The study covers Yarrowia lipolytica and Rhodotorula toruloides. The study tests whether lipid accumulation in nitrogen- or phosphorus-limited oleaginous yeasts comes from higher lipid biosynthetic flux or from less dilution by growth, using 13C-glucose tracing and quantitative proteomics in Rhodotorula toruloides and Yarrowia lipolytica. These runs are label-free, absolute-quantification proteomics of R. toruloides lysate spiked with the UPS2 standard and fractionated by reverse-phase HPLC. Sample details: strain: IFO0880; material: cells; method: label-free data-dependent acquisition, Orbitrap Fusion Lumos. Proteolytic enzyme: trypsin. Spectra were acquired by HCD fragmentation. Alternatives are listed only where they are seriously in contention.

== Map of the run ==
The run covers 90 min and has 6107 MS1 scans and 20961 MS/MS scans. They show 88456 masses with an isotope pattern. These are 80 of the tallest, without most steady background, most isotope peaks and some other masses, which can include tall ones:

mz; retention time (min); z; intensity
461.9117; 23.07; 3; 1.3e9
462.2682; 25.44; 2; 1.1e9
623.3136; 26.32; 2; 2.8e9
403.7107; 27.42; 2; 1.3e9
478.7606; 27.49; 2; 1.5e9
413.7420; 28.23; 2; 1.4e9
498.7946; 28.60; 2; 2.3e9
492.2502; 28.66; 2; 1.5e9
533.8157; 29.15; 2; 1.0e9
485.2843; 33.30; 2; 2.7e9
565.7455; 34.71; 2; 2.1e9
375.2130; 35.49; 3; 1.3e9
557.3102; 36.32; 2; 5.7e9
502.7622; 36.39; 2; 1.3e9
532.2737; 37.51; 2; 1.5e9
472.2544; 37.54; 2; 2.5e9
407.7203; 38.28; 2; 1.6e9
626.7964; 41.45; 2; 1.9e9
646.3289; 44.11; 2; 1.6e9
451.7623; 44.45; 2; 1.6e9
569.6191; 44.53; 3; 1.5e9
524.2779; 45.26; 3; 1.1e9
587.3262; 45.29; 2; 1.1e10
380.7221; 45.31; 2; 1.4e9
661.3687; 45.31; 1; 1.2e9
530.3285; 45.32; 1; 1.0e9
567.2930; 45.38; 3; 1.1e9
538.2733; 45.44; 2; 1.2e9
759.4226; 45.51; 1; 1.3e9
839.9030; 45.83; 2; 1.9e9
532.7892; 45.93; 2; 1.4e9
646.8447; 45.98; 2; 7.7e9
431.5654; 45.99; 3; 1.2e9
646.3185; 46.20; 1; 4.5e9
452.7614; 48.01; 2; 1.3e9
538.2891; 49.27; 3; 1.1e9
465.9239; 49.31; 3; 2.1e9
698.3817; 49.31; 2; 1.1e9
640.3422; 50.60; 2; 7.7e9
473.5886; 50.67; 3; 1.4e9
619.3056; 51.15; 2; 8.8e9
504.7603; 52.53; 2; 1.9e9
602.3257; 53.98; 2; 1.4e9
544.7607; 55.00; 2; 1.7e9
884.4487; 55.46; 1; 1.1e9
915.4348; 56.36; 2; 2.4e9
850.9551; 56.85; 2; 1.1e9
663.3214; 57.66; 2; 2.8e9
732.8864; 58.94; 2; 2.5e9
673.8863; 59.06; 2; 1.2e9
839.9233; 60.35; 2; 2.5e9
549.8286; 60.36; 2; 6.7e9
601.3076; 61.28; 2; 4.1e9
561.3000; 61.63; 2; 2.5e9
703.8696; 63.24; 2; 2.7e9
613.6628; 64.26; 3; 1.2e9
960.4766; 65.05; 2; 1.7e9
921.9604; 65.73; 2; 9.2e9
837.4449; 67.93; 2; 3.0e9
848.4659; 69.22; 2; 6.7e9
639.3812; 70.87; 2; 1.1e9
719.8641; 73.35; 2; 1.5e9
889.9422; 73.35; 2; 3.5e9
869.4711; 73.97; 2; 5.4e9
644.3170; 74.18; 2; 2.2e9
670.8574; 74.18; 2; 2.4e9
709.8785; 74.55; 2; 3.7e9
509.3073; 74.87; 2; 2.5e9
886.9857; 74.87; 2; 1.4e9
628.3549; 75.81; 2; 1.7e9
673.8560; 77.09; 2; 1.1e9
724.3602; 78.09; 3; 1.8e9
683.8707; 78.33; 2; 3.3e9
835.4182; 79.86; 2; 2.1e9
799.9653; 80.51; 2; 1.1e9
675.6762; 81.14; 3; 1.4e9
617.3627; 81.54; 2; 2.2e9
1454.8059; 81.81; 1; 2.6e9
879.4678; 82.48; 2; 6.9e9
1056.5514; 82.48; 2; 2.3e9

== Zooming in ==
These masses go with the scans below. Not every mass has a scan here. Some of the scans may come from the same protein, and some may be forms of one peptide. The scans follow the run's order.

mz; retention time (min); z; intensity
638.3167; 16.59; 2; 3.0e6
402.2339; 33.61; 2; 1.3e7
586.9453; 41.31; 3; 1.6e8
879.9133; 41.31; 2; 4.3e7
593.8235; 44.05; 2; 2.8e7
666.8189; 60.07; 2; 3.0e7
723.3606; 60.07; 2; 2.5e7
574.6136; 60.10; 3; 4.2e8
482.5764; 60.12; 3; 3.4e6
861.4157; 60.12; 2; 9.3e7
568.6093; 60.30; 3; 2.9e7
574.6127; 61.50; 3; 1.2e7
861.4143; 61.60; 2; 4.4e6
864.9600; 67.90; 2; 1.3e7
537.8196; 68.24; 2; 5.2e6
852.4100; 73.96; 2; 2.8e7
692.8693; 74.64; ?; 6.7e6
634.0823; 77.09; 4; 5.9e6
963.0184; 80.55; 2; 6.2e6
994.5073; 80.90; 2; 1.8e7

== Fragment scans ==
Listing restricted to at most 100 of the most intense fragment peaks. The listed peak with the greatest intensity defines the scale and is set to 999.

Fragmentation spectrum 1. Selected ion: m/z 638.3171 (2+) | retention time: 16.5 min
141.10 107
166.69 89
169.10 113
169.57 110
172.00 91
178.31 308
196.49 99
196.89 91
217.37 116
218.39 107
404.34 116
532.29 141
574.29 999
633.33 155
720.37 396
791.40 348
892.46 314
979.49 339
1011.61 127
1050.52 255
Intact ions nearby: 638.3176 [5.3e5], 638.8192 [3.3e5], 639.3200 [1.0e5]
Sequences that fit:
1) GAPASTASTSAAAGR (prob. 0.99)
Protein: proline--tRNA ligase (FGENESH: predicted gene_16.126, A0A0K3CNM3)
What each peak is: 532.29 [y6], 633.33 [y7], 720.37 [y8], 791.40 [y9], 892.46 [y10], 979.49 [y11], 1050.52 [y12], 574.29 [y13^2+], 141.10 [internal AP-CO], 169.10 [internal AP]

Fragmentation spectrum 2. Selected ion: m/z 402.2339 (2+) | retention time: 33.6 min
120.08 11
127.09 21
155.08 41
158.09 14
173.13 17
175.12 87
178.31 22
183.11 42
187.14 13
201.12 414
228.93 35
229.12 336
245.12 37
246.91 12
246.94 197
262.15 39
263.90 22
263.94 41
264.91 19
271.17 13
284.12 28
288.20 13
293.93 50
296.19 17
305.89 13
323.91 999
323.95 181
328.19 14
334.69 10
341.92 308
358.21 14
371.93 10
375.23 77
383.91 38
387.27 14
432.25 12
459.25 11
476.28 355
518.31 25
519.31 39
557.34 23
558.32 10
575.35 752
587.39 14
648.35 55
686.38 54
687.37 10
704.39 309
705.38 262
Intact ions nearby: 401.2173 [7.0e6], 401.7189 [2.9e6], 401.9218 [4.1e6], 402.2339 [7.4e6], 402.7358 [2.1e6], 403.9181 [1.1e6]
Sequences that fit:
1) VEVTLSR (prob. 0.99)
Protein: Transcription initiation factor TFIID subunit 2 (FGENESH: predicted gene_8.52, A0A0K3CME8)
What each peak is: 175.12 [y1], 262.15 [y2], 375.23 [y3], 476.28 [y4], 575.35 [y5], 704.39 [y6], 229.12 [b2], 328.19 [b3], 158.09 [y1-NH3], 245.12 [y2-NH3], 358.21 [y3-NH3], 459.25 [y4-NH3], 557.34 [y5-H2O], 558.32 [y5-NH3], 686.38 [y6-H2O], 201.12 [a2]

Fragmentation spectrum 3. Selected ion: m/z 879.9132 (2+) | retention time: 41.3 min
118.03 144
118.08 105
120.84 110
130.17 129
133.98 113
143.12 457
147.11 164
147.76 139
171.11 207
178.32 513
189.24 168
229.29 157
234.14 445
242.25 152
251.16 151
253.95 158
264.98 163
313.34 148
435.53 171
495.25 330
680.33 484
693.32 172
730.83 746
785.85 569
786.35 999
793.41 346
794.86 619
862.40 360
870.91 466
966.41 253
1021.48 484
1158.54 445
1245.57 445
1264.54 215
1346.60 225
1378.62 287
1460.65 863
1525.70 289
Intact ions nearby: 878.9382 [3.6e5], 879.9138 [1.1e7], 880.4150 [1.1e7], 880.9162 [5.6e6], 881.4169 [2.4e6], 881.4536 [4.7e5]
Sequences that fit:
1) GIQGGTSHC(+125.05)LGQNFSK (prob. 0.99)
Protein: proline--tRNA ligase (FGENESH: predicted gene_16.126, A0A0K3CNM3)
What each peak is: 147.11 [y1], 234.14 [y2], 495.25 [y4], 680.33 [y6], 793.41 [y7], 1021.48 [y8], 1158.54 [y9], 1245.57 [y10], 1346.60 [y11], 1460.65 [y13], 730.83 [y13^2+], 794.86 [y14^2+], 171.11 [b2], 966.41 [b9], 1378.62 [b13], 1525.70 [b14], 693.32 [y12-H2O^2+], 785.85 [y14-H2O^2+], 786.35 [y14-NH3^2+], 143.12 [a2], 870.91 [prec-H2O^2+]

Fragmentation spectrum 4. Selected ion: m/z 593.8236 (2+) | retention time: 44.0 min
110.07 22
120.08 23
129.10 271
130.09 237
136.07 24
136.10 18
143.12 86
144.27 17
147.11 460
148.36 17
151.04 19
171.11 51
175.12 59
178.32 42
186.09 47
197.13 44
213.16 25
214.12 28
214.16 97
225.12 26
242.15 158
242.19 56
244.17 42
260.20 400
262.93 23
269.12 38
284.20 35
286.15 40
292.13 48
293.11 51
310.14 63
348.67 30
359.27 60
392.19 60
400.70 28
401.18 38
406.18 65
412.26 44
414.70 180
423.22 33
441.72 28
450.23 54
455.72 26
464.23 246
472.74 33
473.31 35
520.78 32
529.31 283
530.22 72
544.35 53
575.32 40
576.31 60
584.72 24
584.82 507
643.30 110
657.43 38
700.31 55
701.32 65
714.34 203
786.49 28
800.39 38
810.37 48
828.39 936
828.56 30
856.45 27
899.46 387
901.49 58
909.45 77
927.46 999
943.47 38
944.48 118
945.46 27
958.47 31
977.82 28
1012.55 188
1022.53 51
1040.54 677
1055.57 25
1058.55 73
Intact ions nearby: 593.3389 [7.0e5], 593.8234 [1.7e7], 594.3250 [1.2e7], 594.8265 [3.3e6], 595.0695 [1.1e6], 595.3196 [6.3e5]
Sequences that fit:
1) ERDELANVLK (prob. 0.99)
Protein: Transcription initiation factor TFIID subunit 2 (FGENESH: predicted gene_8.52, A0A0K3CME8)
What each peak is: 147.11 [y1], 260.20 [y2], 359.27 [y3], 473.31 [y4], 544.35 [y5], 657.43 [y6], 529.31 [y9^2+], 286.15 [b2], 401.18 [b3], 530.22 [b4], 643.30 [b5], 714.34 [b6], 828.39 [b7], 414.70 [b7^2+], 927.46 [b8], 464.23 [b8^2+], 1040.54 [b9], 520.78 [b9^2+], 129.10 [y1-H2O], 130.09 [y1-NH3], 242.19 [y2-H2O], 269.12 [b2-NH3], 348.67 [b6-H2O^2+], 810.37 [b7-H2O], 406.18 [b7-NH3^2+], 909.45 [b8-H2O], 455.72 [b8-NH3^2+], 1022.53 [b9-H2O], 800.39 [a7], 899.46 [a8], 1012.55 [a9], 584.82 [prec-H2O^2+], 186.09 [internal AN], 213.16 [internal VL], 214.12 [internal NV]

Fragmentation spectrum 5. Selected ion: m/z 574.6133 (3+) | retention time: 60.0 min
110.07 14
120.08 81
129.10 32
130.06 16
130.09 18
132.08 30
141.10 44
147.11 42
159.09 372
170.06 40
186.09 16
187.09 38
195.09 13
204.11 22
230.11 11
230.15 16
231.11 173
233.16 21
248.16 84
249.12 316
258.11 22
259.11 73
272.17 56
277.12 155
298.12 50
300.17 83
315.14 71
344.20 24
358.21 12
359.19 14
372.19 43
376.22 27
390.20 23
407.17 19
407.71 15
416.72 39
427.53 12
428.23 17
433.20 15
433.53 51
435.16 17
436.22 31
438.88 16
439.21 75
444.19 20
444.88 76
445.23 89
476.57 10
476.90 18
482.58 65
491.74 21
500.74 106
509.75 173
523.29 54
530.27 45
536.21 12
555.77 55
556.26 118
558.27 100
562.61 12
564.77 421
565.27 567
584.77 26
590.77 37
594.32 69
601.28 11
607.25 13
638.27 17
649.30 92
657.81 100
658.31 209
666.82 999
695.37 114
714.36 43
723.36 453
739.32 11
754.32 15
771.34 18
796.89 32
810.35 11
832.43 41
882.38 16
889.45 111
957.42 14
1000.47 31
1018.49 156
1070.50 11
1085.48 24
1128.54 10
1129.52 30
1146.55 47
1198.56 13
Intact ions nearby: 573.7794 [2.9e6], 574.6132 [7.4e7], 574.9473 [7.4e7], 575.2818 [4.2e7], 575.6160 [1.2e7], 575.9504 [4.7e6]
Sequences that fit:
1) EFLWQEGHTAFQTK (prob. 0.99)
Protein: proline--tRNA ligase (FGENESH: predicted gene_16.126, A0A0K3CNM3)
What each peak is: 147.11 [y1], 248.16 [y2], 376.22 [y3], 523.29 [y4], 594.32 [y5], 695.37 [y6], 832.43 [y7], 416.72 [y7^2+], 889.45 [y8], 445.23 [y8^2+], 1018.49 [y9], 509.75 [y9^2+], 1146.55 [y10], 666.82 [y11^2+], 444.88 [y11^3+], 723.36 [y12^2+], 482.58 [y12^3+], 796.89 [y13^2+], 277.12 [b2], 390.20 [b3], 129.10 [y1-H2O], 130.09 [y1-NH3], 230.15 [y2-H2O], 358.21 [y3-H2O], 359.19 [y3-NH3], 407.71 [y7-H2O^2+], 436.22 [y8-H2O^2+], 500.74 [y9-H2O^2+], 1128.54 [y10-H2O], 1129.52 [y10-NH3], 564.77 [y10-H2O^2+], 565.27 [y10-NH3^2+], 657.81 [y11-H2O^2+], 658.31 [y11-NH3^2+], 714.36 [y12-H2O^2+], 259.11 [b2-H2O], 372.19 [b3-H2O], 558.27 [b4-H2O], 249.12 [a2], 195.09 [internal GH], 230.11 [internal QT], 258.11 [internal QE], 272.17 [internal LW-CO], 300.17 [internal LW], 315.14 [internal WQ], 428.23 [internal LWQ], 444.19 [internal WQE], 110.07 [imm H], 120.08 [imm F], 159.09 [imm W]

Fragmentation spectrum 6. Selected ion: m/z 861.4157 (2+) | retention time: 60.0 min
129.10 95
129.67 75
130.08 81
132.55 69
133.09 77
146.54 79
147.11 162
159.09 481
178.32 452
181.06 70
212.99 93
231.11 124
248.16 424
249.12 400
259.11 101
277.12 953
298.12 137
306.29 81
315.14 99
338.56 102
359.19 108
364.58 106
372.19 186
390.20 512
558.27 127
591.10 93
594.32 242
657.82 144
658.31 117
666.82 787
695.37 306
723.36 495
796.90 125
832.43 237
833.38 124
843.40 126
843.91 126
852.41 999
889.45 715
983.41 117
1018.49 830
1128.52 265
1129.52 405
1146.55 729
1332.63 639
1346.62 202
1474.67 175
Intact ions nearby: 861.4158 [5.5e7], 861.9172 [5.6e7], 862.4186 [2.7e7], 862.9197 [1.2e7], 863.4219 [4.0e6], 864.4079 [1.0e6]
Same neutral mass as scan 5, in a different charge state and at about the same time. The peaks in common include scan 5's y6, y7, y8, y9, y10, y11^2+, y12^2+ and y13^2+.
Sequences that fit:
1) EFLWQEGHTAFQTK (prob. 0.99)
Protein: proline--tRNA ligase (FGENESH: predicted gene_16.126, A0A0K3CNM3)
What each peak is: 147.11 [y1], 248.16 [y2], 594.32 [y5], 695.37 [y6], 832.43 [y7], 889.45 [y8], 1018.49 [y9], 1146.55 [y10], 1332.63 [y11], 666.82 [y11^2+], 723.36 [y12^2+], 796.90 [y13^2+], 277.12 [b2], 390.20 [b3], 833.38 [b6], 1128.52 [b9], 1346.62 [b11], 1474.67 [b12], 129.10 [y1-H2O], 130.08 [y1-NH3], 359.19 [y3-NH3], 1129.52 [y10-NH3], 657.82 [y11-H2O^2+], 658.31 [y11-NH3^2+], 259.11 [b2-H2O], 372.19 [b3-H2O], 558.27 [b4-H2O], 249.12 [a2], 852.41 [prec-H2O^2+], 315.14 [internal WQ], 159.09 [imm W]

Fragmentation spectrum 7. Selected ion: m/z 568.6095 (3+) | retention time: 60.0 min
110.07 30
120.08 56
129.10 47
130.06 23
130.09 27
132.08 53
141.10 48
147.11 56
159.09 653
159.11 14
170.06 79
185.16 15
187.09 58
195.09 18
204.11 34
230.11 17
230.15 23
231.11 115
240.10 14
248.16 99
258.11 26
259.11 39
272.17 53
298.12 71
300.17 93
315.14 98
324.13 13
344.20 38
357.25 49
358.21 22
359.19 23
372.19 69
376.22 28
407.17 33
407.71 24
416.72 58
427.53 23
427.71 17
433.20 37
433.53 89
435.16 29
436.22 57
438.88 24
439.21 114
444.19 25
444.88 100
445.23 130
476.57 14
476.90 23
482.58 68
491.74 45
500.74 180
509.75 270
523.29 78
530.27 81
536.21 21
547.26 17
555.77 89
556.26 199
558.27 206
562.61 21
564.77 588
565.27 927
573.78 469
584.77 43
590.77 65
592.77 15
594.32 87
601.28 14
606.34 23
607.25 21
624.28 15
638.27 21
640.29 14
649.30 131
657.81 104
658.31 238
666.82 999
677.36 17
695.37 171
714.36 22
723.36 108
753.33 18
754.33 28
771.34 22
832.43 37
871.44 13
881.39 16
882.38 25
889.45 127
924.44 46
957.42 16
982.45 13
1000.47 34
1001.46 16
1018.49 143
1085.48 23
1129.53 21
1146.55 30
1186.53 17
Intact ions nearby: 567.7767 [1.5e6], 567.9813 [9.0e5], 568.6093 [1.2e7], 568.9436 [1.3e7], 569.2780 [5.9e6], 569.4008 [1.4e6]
Relative to scan 6, this peptide measures about 18.01 Da lighter. Recurring here: scan 6's y5, y6, y7, y8, y9, y10, y11^2+ and y12^2+. Moved by the same mass: scan 6's b2 to 259.11, b3 to 372.19.
Sequences that fit:
1) (-18.01)-EFLWQEGHTAFQTK (prob. 0.75)
Protein: proline--tRNA ligase (FGENESH: predicted gene_16.126, A0A0K3CNM3), if the peptide is right
What each peak is: 147.11 [y1], 248.16 [y2], 376.22 [y3], 523.29 [y4], 594.32 [y5], 695.37 [y6], 832.43 [y7], 416.72 [y7^2+], 889.45 [y8], 445.23 [y8^2+], 1018.49 [y9], 509.75 [y9^2+], 1146.55 [y10], 573.78 [y10^2+], 666.82 [y11^2+], 444.88 [y11^3+], 723.36 [y12^2+], 482.58 [y12^3+], 259.11 [b2], 372.19 [b3], 558.27 [b4], 129.10 [y1-H2O], 130.09 [y1-NH3], 230.15 [y2-H2O], 358.21 [y3-H2O], 359.19 [y3-NH3], 677.36 [y6-H2O], 407.71 [y7-H2O^2+], 871.44 [y8-H2O], 436.22 [y8-H2O^2+], 1000.47 [y9-H2O], 1001.46 [y9-NH3], 500.74 [y9-H2O^2+], 1129.53 [y10-NH3], 564.77 [y10-H2O^2+], 565.27 [y10-NH3^2+], 657.81 [y11-H2O^2+], 658.31 [y11-NH3^2+], 714.36 [y12-H2O^2+], 231.11 [a2], 344.20 [a3], 530.27 [a4], 195.09 [internal GH], 230.11 [internal QT], 240.10 [internal QE-H2O], 258.11 [internal QE], 272.17 [internal LW-CO], 300.17 [internal LW], 315.14 [internal WQ], 324.13 [internal EGH], 444.19 [internal WQE], 110.07 [imm H], 120.08 [imm F], 159.09 [imm W]

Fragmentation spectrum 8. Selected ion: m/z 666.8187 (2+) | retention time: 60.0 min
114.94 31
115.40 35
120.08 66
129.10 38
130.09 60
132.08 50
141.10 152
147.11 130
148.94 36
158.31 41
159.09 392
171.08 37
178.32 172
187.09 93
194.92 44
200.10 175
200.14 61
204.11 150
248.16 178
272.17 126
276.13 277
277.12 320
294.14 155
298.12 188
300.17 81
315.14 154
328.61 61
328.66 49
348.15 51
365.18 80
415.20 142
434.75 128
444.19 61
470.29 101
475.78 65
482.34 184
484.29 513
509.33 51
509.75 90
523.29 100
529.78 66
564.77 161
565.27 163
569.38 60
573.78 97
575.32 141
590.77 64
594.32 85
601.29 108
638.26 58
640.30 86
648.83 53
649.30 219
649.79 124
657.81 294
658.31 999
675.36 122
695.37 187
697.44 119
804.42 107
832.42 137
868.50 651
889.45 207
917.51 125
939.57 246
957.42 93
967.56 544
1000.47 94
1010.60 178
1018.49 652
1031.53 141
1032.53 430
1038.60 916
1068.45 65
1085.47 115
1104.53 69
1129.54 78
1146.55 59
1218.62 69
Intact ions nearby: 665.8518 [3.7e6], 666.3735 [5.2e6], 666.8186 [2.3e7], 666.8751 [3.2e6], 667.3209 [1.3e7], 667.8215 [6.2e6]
Against scan 6, this peptide measures about 389.19 Da lighter. The peaks in common include scan 6's y1, y2, y5, y6, y7, y8, y9 and y10. Shifted by that mass: scan 6's b6 to 444.19 (b3 here), b11 to 957.42 (b8 here), b12 to 1085.47 (b9 here).
Sequences that fit:
1) WQEGHTAFQTK (prob. 0.99)
Protein: proline--tRNA ligase (FGENESH: predicted gene_16.126, A0A0K3CNM3)
What each peak is: 147.11 [y1], 248.16 [y2], 523.29 [y4], 594.32 [y5], 695.37 [y6], 832.42 [y7], 889.45 [y8], 1018.49 [y9], 509.75 [y9^2+], 1146.55 [y10], 573.78 [y10^2+], 315.14 [b2], 444.19 [b3], 638.26 [b5], 957.42 [b8], 1085.47 [b9], 129.10 [y1-H2O], 130.09 [y1-NH3], 1000.47 [y9-H2O], 564.77 [y10-H2O^2+], 565.27 [y10-NH3^2+], 298.12 [b2-NH3], 1068.45 [b9-NH3], 657.81 [prec-H2O^2+], 658.31 [prec-NH3^2+], 120.08 [imm F], 159.09 [imm W]

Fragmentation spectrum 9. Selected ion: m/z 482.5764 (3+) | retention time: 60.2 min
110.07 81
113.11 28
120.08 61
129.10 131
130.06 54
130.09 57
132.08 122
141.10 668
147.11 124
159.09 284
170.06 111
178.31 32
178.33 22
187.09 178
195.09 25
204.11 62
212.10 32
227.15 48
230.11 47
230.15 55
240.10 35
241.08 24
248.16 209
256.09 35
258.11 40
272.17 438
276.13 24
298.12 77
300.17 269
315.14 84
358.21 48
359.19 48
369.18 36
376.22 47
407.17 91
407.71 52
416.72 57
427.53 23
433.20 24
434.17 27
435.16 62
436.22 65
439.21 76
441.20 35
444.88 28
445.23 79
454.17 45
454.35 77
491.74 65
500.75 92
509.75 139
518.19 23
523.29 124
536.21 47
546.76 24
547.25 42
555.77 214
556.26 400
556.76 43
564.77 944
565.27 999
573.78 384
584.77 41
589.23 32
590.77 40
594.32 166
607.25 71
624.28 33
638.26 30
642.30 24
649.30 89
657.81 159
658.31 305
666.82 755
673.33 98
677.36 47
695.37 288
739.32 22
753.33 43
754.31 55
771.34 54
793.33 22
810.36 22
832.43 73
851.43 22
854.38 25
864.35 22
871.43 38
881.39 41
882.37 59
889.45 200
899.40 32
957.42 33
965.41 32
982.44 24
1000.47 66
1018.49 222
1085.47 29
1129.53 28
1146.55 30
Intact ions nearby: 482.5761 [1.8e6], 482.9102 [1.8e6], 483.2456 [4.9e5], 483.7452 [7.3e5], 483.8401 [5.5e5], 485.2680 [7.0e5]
Compared with scan 8, the neutral mass is about 113.08 Da heavier. Recurring here: scan 8's y5, y6, y7, y8, y9, y9^2+, y10 and y10^2+.
Sequences that fit:
1) LWQEGHTAFQTK (prob. 0.99)
Protein: proline--tRNA ligase (FGENESH: predicted gene_16.126, A0A0K3CNM3)
What each peak is: 147.11 [y1], 248.16 [y2], 376.22 [y3], 523.29 [y4], 594.32 [y5], 695.37 [y6], 832.43 [y7], 416.72 [y7^2+], 889.45 [y8], 445.23 [y8^2+], 1018.49 [y9], 509.75 [y9^2+], 1146.55 [y10], 573.78 [y10^2+], 666.82 [y11^2+], 444.88 [y11^3+], 300.17 [b2], 129.10 [y1-H2O], 130.09 [y1-NH3], 230.15 [y2-H2O], 358.21 [y3-H2O], 359.19 [y3-NH3], 677.36 [y6-H2O], 407.71 [y7-H2O^2+], 871.43 [y8-H2O], 436.22 [y8-H2O^2+], 1000.47 [y9-H2O], 500.75 [y9-H2O^2+], 1129.53 [y10-NH3], 564.77 [y10-H2O^2+], 565.27 [y10-NH3^2+], 657.81 [y11-H2O^2+], 658.31 [y11-NH3^2+], 272.17 [a2], 195.09 [internal GH], 212.10 [internal QT-H2O], 230.11 [internal QT], 240.10 [internal QE-H2O], 258.11 [internal QE], 276.13 [internal FQ], 315.14 [internal WQ], 110.07 [imm H], 120.08 [imm F], 159.09 [imm W]

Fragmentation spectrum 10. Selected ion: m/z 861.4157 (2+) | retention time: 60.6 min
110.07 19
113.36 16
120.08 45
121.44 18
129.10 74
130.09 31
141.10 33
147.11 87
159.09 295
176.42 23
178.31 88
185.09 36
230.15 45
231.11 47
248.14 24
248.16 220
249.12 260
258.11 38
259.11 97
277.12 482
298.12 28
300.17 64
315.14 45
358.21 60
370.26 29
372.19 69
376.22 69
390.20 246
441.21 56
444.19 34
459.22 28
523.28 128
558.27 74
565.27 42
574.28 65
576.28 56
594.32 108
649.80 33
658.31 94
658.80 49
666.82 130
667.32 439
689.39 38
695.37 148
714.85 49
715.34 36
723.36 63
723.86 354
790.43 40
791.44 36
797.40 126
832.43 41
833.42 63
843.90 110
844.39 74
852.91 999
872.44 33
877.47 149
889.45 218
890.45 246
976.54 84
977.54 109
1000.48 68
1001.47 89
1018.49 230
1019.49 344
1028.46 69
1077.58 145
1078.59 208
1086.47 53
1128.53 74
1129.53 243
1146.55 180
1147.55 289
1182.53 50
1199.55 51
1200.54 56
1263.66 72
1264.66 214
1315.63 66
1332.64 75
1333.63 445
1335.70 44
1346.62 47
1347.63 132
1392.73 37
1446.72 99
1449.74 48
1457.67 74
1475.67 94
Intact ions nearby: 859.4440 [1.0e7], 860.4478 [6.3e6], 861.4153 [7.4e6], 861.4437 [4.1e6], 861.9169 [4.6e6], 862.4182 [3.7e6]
The same precursor as scan 6. Recurring here: scan 6's y6, y7, y8, y9, y10, y11, y11^2+ and y12^2+.
Sequences that fit:
1) EFLWQEGHTAFQTK (prob. 0.99)
Protein: proline--tRNA ligase (FGENESH: predicted gene_16.126, A0A0K3CNM3)
What each peak is: 147.11 [y1], 248.16 [y2], 376.22 [y3], 523.28 [y4], 594.32 [y5], 695.37 [y6], 832.43 [y7], 889.45 [y8], 1018.49 [y9], 1146.55 [y10], 1332.64 [y11], 666.82 [y11^2+], 723.36 [y12^2+], 277.12 [b2], 390.20 [b3], 576.28 [b4], 1128.53 [b9], 1199.55 [b10], 1346.62 [b11], 129.10 [y1-H2O], 130.09 [y1-NH3], 230.15 [y2-H2O], 358.21 [y3-H2O], 872.44 [y8-NH3], 1000.48 [y9-H2O], 1001.47 [y9-NH3], 1129.53 [y10-NH3], 565.27 [y10-NH3^2+], 658.31 [y11-NH3^2+], 714.85 [y12-NH3^2+], 259.11 [b2-H2O], 372.19 [b3-H2O], 558.27 [b4-H2O], 1182.53 [b10-NH3], 249.12 [a2], 852.91 [prec-NH3^2+], 258.11 [internal QE], 300.17 [internal LW], 315.14 [internal WQ], 444.19 [internal WQE], 110.07 [imm H], 120.08 [imm F], 159.09 [imm W], 890.45 [y8 iso1]

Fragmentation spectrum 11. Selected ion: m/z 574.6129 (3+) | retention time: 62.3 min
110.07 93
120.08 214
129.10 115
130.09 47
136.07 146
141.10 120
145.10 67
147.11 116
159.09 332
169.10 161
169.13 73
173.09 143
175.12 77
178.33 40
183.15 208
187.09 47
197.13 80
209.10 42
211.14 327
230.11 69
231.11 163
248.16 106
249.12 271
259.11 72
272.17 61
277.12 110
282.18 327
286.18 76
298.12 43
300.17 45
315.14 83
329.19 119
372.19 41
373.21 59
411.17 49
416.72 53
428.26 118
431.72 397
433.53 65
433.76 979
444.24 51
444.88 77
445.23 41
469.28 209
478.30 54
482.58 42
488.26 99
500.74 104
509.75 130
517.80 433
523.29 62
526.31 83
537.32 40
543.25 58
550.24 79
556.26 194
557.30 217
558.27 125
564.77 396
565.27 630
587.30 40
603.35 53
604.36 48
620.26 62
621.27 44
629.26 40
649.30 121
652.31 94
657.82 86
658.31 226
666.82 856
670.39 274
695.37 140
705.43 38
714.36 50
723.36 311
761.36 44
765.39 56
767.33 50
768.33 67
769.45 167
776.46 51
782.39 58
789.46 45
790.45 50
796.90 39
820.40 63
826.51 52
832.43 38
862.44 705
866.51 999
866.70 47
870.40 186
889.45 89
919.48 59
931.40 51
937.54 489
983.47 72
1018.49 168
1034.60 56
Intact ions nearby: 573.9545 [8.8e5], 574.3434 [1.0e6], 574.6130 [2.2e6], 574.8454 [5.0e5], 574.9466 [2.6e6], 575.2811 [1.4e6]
The same neutral mass as scan 6, at another charge, but 2 min later. Recurring here: that scan's y2, y6, y7, y8, y9, y11^2+, y12^2+ and y13^2+.
Sequences that fit:
1) EFLWQEGHTAFQTK (prob. 0.99)
Protein: proline--tRNA ligase (FGENESH: predicted gene_16.126, A0A0K3CNM3)
What each peak is: 147.11 [y1], 248.16 [y2], 523.29 [y4], 695.37 [y6], 832.43 [y7], 416.72 [y7^2+], 889.45 [y8], 445.23 [y8^2+], 1018.49 [y9], 509.75 [y9^2+], 666.82 [y11^2+], 444.88 [y11^3+], 723.36 [y12^2+], 482.58 [y12^3+], 796.90 [y13^2+], 277.12 [b2], 129.10 [y1-H2O], 130.09 [y1-NH3], 500.74 [y9-H2O^2+], 564.77 [y10-H2O^2+], 565.27 [y10-NH3^2+], 657.82 [y11-H2O^2+], 658.31 [y11-NH3^2+], 714.36 [y12-H2O^2+], 259.11 [b2-H2O], 372.19 [b3-H2O], 558.27 [b4-H2O], 249.12 [a2], 110.07 [imm H], 120.08 [imm F], 159.09 [imm W]

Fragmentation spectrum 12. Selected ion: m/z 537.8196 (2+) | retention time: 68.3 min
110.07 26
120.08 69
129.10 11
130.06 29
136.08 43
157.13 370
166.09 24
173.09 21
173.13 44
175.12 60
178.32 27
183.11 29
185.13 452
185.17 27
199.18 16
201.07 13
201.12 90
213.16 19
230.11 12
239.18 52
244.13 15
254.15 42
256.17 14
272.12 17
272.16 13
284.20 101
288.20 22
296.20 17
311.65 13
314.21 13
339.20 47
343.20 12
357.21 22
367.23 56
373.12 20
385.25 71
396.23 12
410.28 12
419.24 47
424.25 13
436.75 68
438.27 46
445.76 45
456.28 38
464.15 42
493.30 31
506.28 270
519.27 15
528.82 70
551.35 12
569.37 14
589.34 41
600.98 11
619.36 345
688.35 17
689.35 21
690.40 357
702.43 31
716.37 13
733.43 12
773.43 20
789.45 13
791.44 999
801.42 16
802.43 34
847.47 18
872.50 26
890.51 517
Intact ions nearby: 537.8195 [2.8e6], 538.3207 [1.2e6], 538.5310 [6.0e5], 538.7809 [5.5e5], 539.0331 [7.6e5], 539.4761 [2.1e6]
Sequences that fit:
1) ALVTAISMIR (prob. 0.99)
Protein: Transcription initiation factor TFIID subunit 2 (FGENESH: predicted gene_8.52, A0A0K3CME8)
What each peak is: 175.12 [y1], 288.20 [y2], 419.24 [y3], 506.28 [y4], 619.36 [y5], 690.40 [y6], 791.44 [y7], 396.23 [y7^2+], 890.51 [y8], 445.76 [y8^2+], 185.13 [b2], 284.20 [b3], 385.25 [b4], 456.28 [b5], 569.37 [b6], 773.43 [y7-H2O], 872.50 [y8-H2O], 436.75 [y8-H2O^2+], 493.30 [y9-H2O^2+], 367.23 [b4-H2O], 438.27 [b5-H2O], 551.35 [b6-H2O], 157.13 [a2], 528.82 [prec-H2O^2+], 173.09 [internal TA], 173.13 [internal VT-CO], 183.11 [internal VT-H2O], 185.17 [internal LV-CO], 201.12 [internal VT], 213.16 [internal LV], 254.15 [internal VTA-H2O], 272.16 [internal VTA], 296.20 [internal LVT-H2O], 314.21 [internal LVT]

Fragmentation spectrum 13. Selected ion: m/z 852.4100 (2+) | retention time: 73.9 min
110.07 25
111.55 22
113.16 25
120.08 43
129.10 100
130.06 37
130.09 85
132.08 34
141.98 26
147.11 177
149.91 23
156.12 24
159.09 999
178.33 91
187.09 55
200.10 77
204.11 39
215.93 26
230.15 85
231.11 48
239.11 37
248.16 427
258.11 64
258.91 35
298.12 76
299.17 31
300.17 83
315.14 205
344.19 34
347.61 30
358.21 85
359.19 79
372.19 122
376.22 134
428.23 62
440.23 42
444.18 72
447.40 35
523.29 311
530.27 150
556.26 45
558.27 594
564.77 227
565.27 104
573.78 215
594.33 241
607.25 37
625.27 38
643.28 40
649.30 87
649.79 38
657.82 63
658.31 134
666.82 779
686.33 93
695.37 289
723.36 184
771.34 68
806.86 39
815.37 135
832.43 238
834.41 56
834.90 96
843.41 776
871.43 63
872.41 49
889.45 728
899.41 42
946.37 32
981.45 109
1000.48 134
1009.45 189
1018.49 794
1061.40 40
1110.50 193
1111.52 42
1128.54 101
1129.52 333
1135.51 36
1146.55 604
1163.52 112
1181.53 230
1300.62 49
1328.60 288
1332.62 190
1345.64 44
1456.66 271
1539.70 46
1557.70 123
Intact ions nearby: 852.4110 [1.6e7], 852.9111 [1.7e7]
Relative to scan 6, the neutral mass is about 18.01 Da lighter. Recurring here: scan 6's y6, y7, y8, y9, y10, y11, y11^2+ and y12^2+. Moved by the same mass: that scan's b3 to 372.19, b6 to 815.37, b9 to 1110.50, b11 to 1328.60, b12 to 1456.66.
Sequences that fit:
1) (-18.01)-EFLWQEGHTAFQTK (prob. 0.75)
Protein: proline--tRNA ligase (FGENESH: predicted gene_16.126, A0A0K3CNM3), if the peptide is right
What each peak is: 147.11 [y1], 248.16 [y2], 376.22 [y3], 523.29 [y4], 594.33 [y5], 695.37 [y6], 832.43 [y7], 889.45 [y8], 1018.49 [y9], 1146.55 [y10], 573.78 [y10^2+], 1332.62 [y11], 666.82 [y11^2+], 723.36 [y12^2+], 372.19 [b3], 558.27 [b4], 686.33 [b5], 815.37 [b6], 1009.45 [b8], 1110.50 [b9], 1181.53 [b10], 1328.60 [b11], 1456.66 [b12], 1557.70 [b13], 129.10 [y1-H2O], 130.09 [y1-NH3], 230.15 [y2-H2O], 358.21 [y3-H2O], 359.19 [y3-NH3], 871.43 [y8-H2O], 1000.48 [y9-H2O], 1128.54 [y10-H2O], 1129.52 [y10-NH3], 564.77 [y10-H2O^2+], 565.27 [y10-NH3^2+], 657.82 [y11-H2O^2+], 658.31 [y11-NH3^2+], 1163.52 [b10-H2O], 1539.70 [b13-H2O], 231.11 [a2], 344.19 [a3], 530.27 [a4], 981.45 [a8], 1300.62 [a11], 843.41 [prec-H2O^2+], 239.11 [internal HT], 258.11 [internal QE], 300.17 [internal LW], 315.14 [internal WQ], 428.23 [internal LWQ], 444.18 [internal WQE], 110.07 [imm H], 120.08 [imm F], 159.09 [imm W]

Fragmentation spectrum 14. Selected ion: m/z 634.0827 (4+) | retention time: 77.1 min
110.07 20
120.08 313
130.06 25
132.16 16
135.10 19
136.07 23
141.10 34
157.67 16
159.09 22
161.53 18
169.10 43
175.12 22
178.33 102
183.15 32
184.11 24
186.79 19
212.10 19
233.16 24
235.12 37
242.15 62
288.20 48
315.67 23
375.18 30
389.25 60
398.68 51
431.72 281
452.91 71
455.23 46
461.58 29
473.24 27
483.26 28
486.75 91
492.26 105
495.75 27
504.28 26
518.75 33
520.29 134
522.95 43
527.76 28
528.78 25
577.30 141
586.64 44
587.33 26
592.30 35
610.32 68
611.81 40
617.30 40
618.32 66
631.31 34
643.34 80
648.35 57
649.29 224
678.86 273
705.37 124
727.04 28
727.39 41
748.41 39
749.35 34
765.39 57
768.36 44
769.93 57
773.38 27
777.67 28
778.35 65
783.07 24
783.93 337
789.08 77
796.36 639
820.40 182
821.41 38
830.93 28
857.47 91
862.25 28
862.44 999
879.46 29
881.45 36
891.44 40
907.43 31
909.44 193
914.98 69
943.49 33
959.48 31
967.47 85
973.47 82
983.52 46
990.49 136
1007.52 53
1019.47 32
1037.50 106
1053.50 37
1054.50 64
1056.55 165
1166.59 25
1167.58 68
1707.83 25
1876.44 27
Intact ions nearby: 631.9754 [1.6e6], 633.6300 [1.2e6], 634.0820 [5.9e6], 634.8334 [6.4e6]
Sequences that fit:
1) APWEAQGHLRPIPLFDGQMTIR (prob. 0.99)
Protein: Transcription initiation factor TFIID subunit 2 (FGENESH: predicted gene_8.52, A0A0K3CME8)
What each peak is: 175.12 [y1], 288.20 [y2], 389.25 [y3], 520.29 [y4], 648.35 [y5], 705.37 [y6], 820.40 [y7], 967.47 [y8], 727.04 [y19^3+], 789.08 [y20^3+], 169.10 [b2], 990.49 [b9], 495.75 [b9^2+], 678.86 [b12^2+], 452.91 [b12^3+], 727.39 [b13^2+], 783.93 [b14^2+], 522.95 [b14^3+], 857.47 [b15^2+], 914.98 [b16^2+], 610.32 [b16^3+], 943.49 [b17^2+], 1007.52 [b18^2+], 315.67 [y5-H2O^2+], 973.47 [b9-NH3], 141.10 [a2], 473.24 [internal PLFD], 110.07 [imm H], 120.08 [imm F], 159.09 [imm W]

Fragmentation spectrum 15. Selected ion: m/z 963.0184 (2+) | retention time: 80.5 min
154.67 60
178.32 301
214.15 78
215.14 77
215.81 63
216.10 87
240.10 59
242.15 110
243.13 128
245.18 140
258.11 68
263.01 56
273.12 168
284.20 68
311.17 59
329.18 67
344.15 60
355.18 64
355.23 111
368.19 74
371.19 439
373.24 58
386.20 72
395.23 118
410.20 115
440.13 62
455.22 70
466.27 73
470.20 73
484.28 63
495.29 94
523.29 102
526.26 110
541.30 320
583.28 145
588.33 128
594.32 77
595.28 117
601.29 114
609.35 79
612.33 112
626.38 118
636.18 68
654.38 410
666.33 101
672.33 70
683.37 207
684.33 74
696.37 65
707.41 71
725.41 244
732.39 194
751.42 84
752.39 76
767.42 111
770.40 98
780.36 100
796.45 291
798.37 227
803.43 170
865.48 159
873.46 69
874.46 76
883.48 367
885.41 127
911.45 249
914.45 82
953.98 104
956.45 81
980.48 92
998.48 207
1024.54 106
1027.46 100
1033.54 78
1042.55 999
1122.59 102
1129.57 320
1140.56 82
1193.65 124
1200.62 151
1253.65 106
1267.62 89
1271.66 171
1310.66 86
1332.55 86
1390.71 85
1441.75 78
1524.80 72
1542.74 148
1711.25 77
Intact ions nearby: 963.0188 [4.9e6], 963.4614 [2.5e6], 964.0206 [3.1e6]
Sequences that fit:
1) IEQLGIAASPAAAGSAGSQLL (prob. 0.99)
Protein: proline--tRNA ligase (FGENESH: predicted gene_16.126, A0A0K3CNM3)
What each peak is: 245.18 [y2], 373.24 [y3], 588.33 [y6], 732.39 [y8], 803.43 [y9], 874.46 [y10], 1042.55 [y12], 1129.57 [y13], 1200.62 [y14], 1271.66 [y15], 1441.75 [y17], 243.13 [b2], 371.19 [b3], 484.28 [b4], 541.30 [b5], 654.38 [b6], 725.41 [b7], 796.45 [b8], 883.48 [b9], 1193.65 [b13], 355.23 [y3-H2O], 1024.54 [y12-H2O], 1253.65 [y15-H2O], 523.29 [b5-H2O], 707.41 [b7-H2O], 865.48 [b9-H2O], 1390.71 [b16-H2O], 215.14 [a2], 214.15 [internal QL-CO], 216.10 [internal SQ], 240.10 [internal EQ-H2O], 242.15 [internal QL], 258.11 [internal EQ], 273.12 [internal GSQ], 284.20 [internal LGI], 311.17 [internal PAAA], 329.18 [internal SQL], 344.15 [internal AGSQ], 368.19 [internal PAAAG], 386.20 [internal GSQL], 455.22 [internal PAAAGS]

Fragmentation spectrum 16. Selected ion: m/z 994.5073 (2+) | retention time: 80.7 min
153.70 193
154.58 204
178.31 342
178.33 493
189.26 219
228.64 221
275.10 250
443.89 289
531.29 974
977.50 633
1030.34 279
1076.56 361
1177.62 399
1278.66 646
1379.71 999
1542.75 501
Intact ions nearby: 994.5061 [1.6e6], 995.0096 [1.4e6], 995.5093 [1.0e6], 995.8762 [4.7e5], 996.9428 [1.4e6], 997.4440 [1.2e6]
Sequences that fit:
1) FAGGLYTTTVEGFIPTTGR (prob. 0.90)
Protein: proline--tRNA ligase (FGENESH: predicted gene_16.126, A0A0K3CNM3)
What each peak is: 531.29 [y5], 977.50 [y9], 1076.56 [y10], 1177.62 [y11], 1278.66 [y12], 1379.71 [y13], 1542.75 [y14]

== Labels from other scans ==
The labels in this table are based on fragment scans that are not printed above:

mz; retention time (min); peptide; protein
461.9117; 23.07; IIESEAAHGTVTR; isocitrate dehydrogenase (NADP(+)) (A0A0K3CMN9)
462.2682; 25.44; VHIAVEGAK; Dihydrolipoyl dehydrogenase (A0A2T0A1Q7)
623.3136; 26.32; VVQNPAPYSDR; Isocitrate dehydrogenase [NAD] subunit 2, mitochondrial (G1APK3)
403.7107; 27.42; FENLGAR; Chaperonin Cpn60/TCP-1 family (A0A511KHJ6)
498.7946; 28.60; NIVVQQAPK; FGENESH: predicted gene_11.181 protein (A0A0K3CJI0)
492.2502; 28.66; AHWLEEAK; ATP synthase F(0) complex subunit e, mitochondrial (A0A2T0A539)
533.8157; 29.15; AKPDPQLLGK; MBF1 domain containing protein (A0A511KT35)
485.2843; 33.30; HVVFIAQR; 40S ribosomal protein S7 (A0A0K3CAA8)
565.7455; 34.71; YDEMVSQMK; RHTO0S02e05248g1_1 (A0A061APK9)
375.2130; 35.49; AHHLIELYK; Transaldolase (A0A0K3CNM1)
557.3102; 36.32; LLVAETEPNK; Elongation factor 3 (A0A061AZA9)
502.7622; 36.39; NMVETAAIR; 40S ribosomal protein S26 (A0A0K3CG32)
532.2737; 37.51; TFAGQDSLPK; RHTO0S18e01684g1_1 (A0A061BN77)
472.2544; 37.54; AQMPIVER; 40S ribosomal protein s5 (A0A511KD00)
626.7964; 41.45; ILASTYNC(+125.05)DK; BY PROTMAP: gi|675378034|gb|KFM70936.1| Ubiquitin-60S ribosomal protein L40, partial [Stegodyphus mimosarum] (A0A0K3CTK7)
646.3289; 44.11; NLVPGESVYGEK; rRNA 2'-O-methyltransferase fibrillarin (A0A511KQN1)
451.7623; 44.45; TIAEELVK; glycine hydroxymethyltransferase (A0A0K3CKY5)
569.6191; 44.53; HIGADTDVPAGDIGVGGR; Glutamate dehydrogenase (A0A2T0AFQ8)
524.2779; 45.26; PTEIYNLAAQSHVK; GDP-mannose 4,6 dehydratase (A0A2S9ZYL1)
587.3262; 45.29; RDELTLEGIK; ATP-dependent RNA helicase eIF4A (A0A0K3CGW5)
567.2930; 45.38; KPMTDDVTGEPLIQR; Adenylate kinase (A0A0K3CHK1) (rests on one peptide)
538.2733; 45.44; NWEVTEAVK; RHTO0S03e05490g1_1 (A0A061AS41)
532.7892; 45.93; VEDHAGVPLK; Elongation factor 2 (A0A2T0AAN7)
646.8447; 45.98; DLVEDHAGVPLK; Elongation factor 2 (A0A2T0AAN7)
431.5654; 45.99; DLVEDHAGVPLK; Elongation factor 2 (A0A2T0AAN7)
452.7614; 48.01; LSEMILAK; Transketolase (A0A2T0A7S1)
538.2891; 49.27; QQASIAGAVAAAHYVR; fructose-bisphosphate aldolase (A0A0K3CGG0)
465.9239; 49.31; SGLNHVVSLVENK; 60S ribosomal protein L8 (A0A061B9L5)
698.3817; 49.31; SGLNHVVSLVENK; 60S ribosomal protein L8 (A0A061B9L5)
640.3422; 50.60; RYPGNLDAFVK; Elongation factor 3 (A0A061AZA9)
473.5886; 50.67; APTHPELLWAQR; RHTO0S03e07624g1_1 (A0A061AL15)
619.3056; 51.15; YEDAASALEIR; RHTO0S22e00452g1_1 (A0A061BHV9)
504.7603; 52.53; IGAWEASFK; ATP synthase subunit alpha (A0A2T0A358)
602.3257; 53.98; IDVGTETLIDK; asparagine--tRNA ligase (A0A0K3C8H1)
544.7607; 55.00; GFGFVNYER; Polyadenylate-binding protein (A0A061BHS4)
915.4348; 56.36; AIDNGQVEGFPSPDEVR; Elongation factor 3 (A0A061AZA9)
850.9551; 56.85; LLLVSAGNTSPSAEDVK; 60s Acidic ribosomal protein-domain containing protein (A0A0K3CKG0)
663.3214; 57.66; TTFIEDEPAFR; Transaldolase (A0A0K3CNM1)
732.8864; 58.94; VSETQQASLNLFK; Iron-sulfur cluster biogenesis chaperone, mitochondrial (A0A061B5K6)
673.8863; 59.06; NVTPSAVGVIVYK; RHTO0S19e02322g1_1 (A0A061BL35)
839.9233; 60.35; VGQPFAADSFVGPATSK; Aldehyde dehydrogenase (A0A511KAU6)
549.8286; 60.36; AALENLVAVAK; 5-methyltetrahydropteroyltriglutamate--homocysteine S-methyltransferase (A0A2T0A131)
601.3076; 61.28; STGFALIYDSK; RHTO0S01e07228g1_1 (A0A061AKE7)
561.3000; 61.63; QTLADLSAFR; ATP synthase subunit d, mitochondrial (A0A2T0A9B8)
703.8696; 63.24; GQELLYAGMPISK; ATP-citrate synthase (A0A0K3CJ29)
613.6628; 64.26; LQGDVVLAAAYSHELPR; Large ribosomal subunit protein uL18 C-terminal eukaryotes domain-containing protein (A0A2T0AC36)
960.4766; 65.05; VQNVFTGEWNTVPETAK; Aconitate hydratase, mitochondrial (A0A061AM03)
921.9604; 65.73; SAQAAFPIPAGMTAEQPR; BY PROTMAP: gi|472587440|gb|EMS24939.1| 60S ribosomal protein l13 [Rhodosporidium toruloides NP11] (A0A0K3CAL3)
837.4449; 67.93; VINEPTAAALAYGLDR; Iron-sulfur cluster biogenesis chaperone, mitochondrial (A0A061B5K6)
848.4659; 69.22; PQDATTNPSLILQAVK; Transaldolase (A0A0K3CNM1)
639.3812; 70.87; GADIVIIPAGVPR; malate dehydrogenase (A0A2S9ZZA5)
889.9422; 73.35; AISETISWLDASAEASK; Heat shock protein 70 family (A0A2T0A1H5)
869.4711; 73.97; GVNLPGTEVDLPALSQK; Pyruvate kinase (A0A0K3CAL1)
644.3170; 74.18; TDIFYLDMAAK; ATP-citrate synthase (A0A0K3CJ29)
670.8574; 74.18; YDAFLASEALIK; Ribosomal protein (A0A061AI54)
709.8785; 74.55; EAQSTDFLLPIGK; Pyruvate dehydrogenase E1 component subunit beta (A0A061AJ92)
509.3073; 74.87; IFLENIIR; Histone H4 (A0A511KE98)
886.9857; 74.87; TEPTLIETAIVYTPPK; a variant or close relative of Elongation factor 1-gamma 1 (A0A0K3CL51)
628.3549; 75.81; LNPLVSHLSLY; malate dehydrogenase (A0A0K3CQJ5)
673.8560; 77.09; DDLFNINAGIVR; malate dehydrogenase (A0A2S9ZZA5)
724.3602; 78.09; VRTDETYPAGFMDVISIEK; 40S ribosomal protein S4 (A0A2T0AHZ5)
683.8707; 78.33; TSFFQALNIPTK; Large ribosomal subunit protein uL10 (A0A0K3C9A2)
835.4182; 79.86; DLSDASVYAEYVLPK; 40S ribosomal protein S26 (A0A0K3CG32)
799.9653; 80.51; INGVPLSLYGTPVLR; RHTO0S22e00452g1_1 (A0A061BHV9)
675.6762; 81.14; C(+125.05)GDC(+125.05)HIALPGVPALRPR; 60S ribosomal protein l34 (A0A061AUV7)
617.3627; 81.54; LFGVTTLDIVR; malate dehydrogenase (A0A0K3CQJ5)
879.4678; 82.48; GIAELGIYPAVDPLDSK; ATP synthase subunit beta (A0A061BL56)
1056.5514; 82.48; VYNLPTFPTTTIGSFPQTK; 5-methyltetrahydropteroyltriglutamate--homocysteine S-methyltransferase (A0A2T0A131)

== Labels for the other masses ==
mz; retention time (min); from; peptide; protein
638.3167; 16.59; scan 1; GAPASTASTSAAAGR; proline--tRNA ligase (A0A0K3CNM3)
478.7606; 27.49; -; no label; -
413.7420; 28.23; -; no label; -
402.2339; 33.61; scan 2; VEVTLSR; Transcription initiation factor TFIID subunit 2 (A0A0K3CME8)
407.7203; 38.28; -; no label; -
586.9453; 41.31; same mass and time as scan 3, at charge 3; GIQGGTSHC(+125.05)LGQNFSK; proline--tRNA ligase (A0A0K3CNM3)
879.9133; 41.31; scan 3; GIQGGTSHC(+125.05)LGQNFSK; proline--tRNA ligase (A0A0K3CNM3)
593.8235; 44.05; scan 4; ERDELANVLK; Transcription initiation factor TFIID subunit 2 (A0A0K3CME8)
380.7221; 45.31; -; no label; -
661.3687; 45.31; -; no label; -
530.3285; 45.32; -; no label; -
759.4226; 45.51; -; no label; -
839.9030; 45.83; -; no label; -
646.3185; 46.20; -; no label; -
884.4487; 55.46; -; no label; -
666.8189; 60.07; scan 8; WQEGHTAFQTK; proline--tRNA ligase (A0A0K3CNM3)
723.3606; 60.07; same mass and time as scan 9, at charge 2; LWQEGHTAFQTK; proline--tRNA ligase (A0A0K3CNM3)
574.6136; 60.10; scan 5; EFLWQEGHTAFQTK; proline--tRNA ligase (A0A0K3CNM3)
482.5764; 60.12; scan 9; LWQEGHTAFQTK; proline--tRNA ligase (A0A0K3CNM3)
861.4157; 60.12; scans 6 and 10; EFLWQEGHTAFQTK; proline--tRNA ligase (A0A0K3CNM3)
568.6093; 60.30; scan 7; (-18.01)-EFLWQEGHTAFQTK (uncertain); proline--tRNA ligase (A0A0K3CNM3), if the peptide is right
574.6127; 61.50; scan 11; EFLWQEGHTAFQTK; proline--tRNA ligase (A0A0K3CNM3)
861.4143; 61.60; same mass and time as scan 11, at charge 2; EFLWQEGHTAFQTK; proline--tRNA ligase (A0A0K3CNM3)
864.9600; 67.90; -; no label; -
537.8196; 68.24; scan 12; ALVTAISMIR; Transcription initiation factor TFIID subunit 2 (A0A0K3CME8)
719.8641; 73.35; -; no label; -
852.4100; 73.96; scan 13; (-18.01)-EFLWQEGHTAFQTK (uncertain); proline--tRNA ligase (A0A0K3CNM3), if the peptide is right
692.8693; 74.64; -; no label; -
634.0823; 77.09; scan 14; APWEAQGHLRPIPLFDGQMTIR; Transcription initiation factor TFIID subunit 2 (A0A0K3CME8)
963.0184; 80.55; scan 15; IEQLGIAASPAAAGSAGSQLL; proline--tRNA ligase (A0A0K3CNM3)
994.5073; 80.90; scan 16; FAGGLYTTTVEGFIPTTGR; proline--tRNA ligase (A0A0K3CNM3)
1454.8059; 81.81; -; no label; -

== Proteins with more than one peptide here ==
- Scans 1, 3, 5, 6, 8, 9, 10, 11, 15 and 16: 7 peptides of proline--tRNA ligase (FGENESH: predicted gene_16.126, A0A0K3CNM3). These scans cover residues 10-30, 179-193, 360-373 and 410-444 of its 711 residues. Scans 7 and 13 may belong here too.
- Scans 2, 4, 12 and 14: 4 peptides of Transcription initiation factor TFIID subunit 2 (FGENESH: predicted gene_8.52, A0A0K3CME8). These scans cover residues 611-632, 867-876, 1078-1087 and 1341-1347 of its 1904 residues.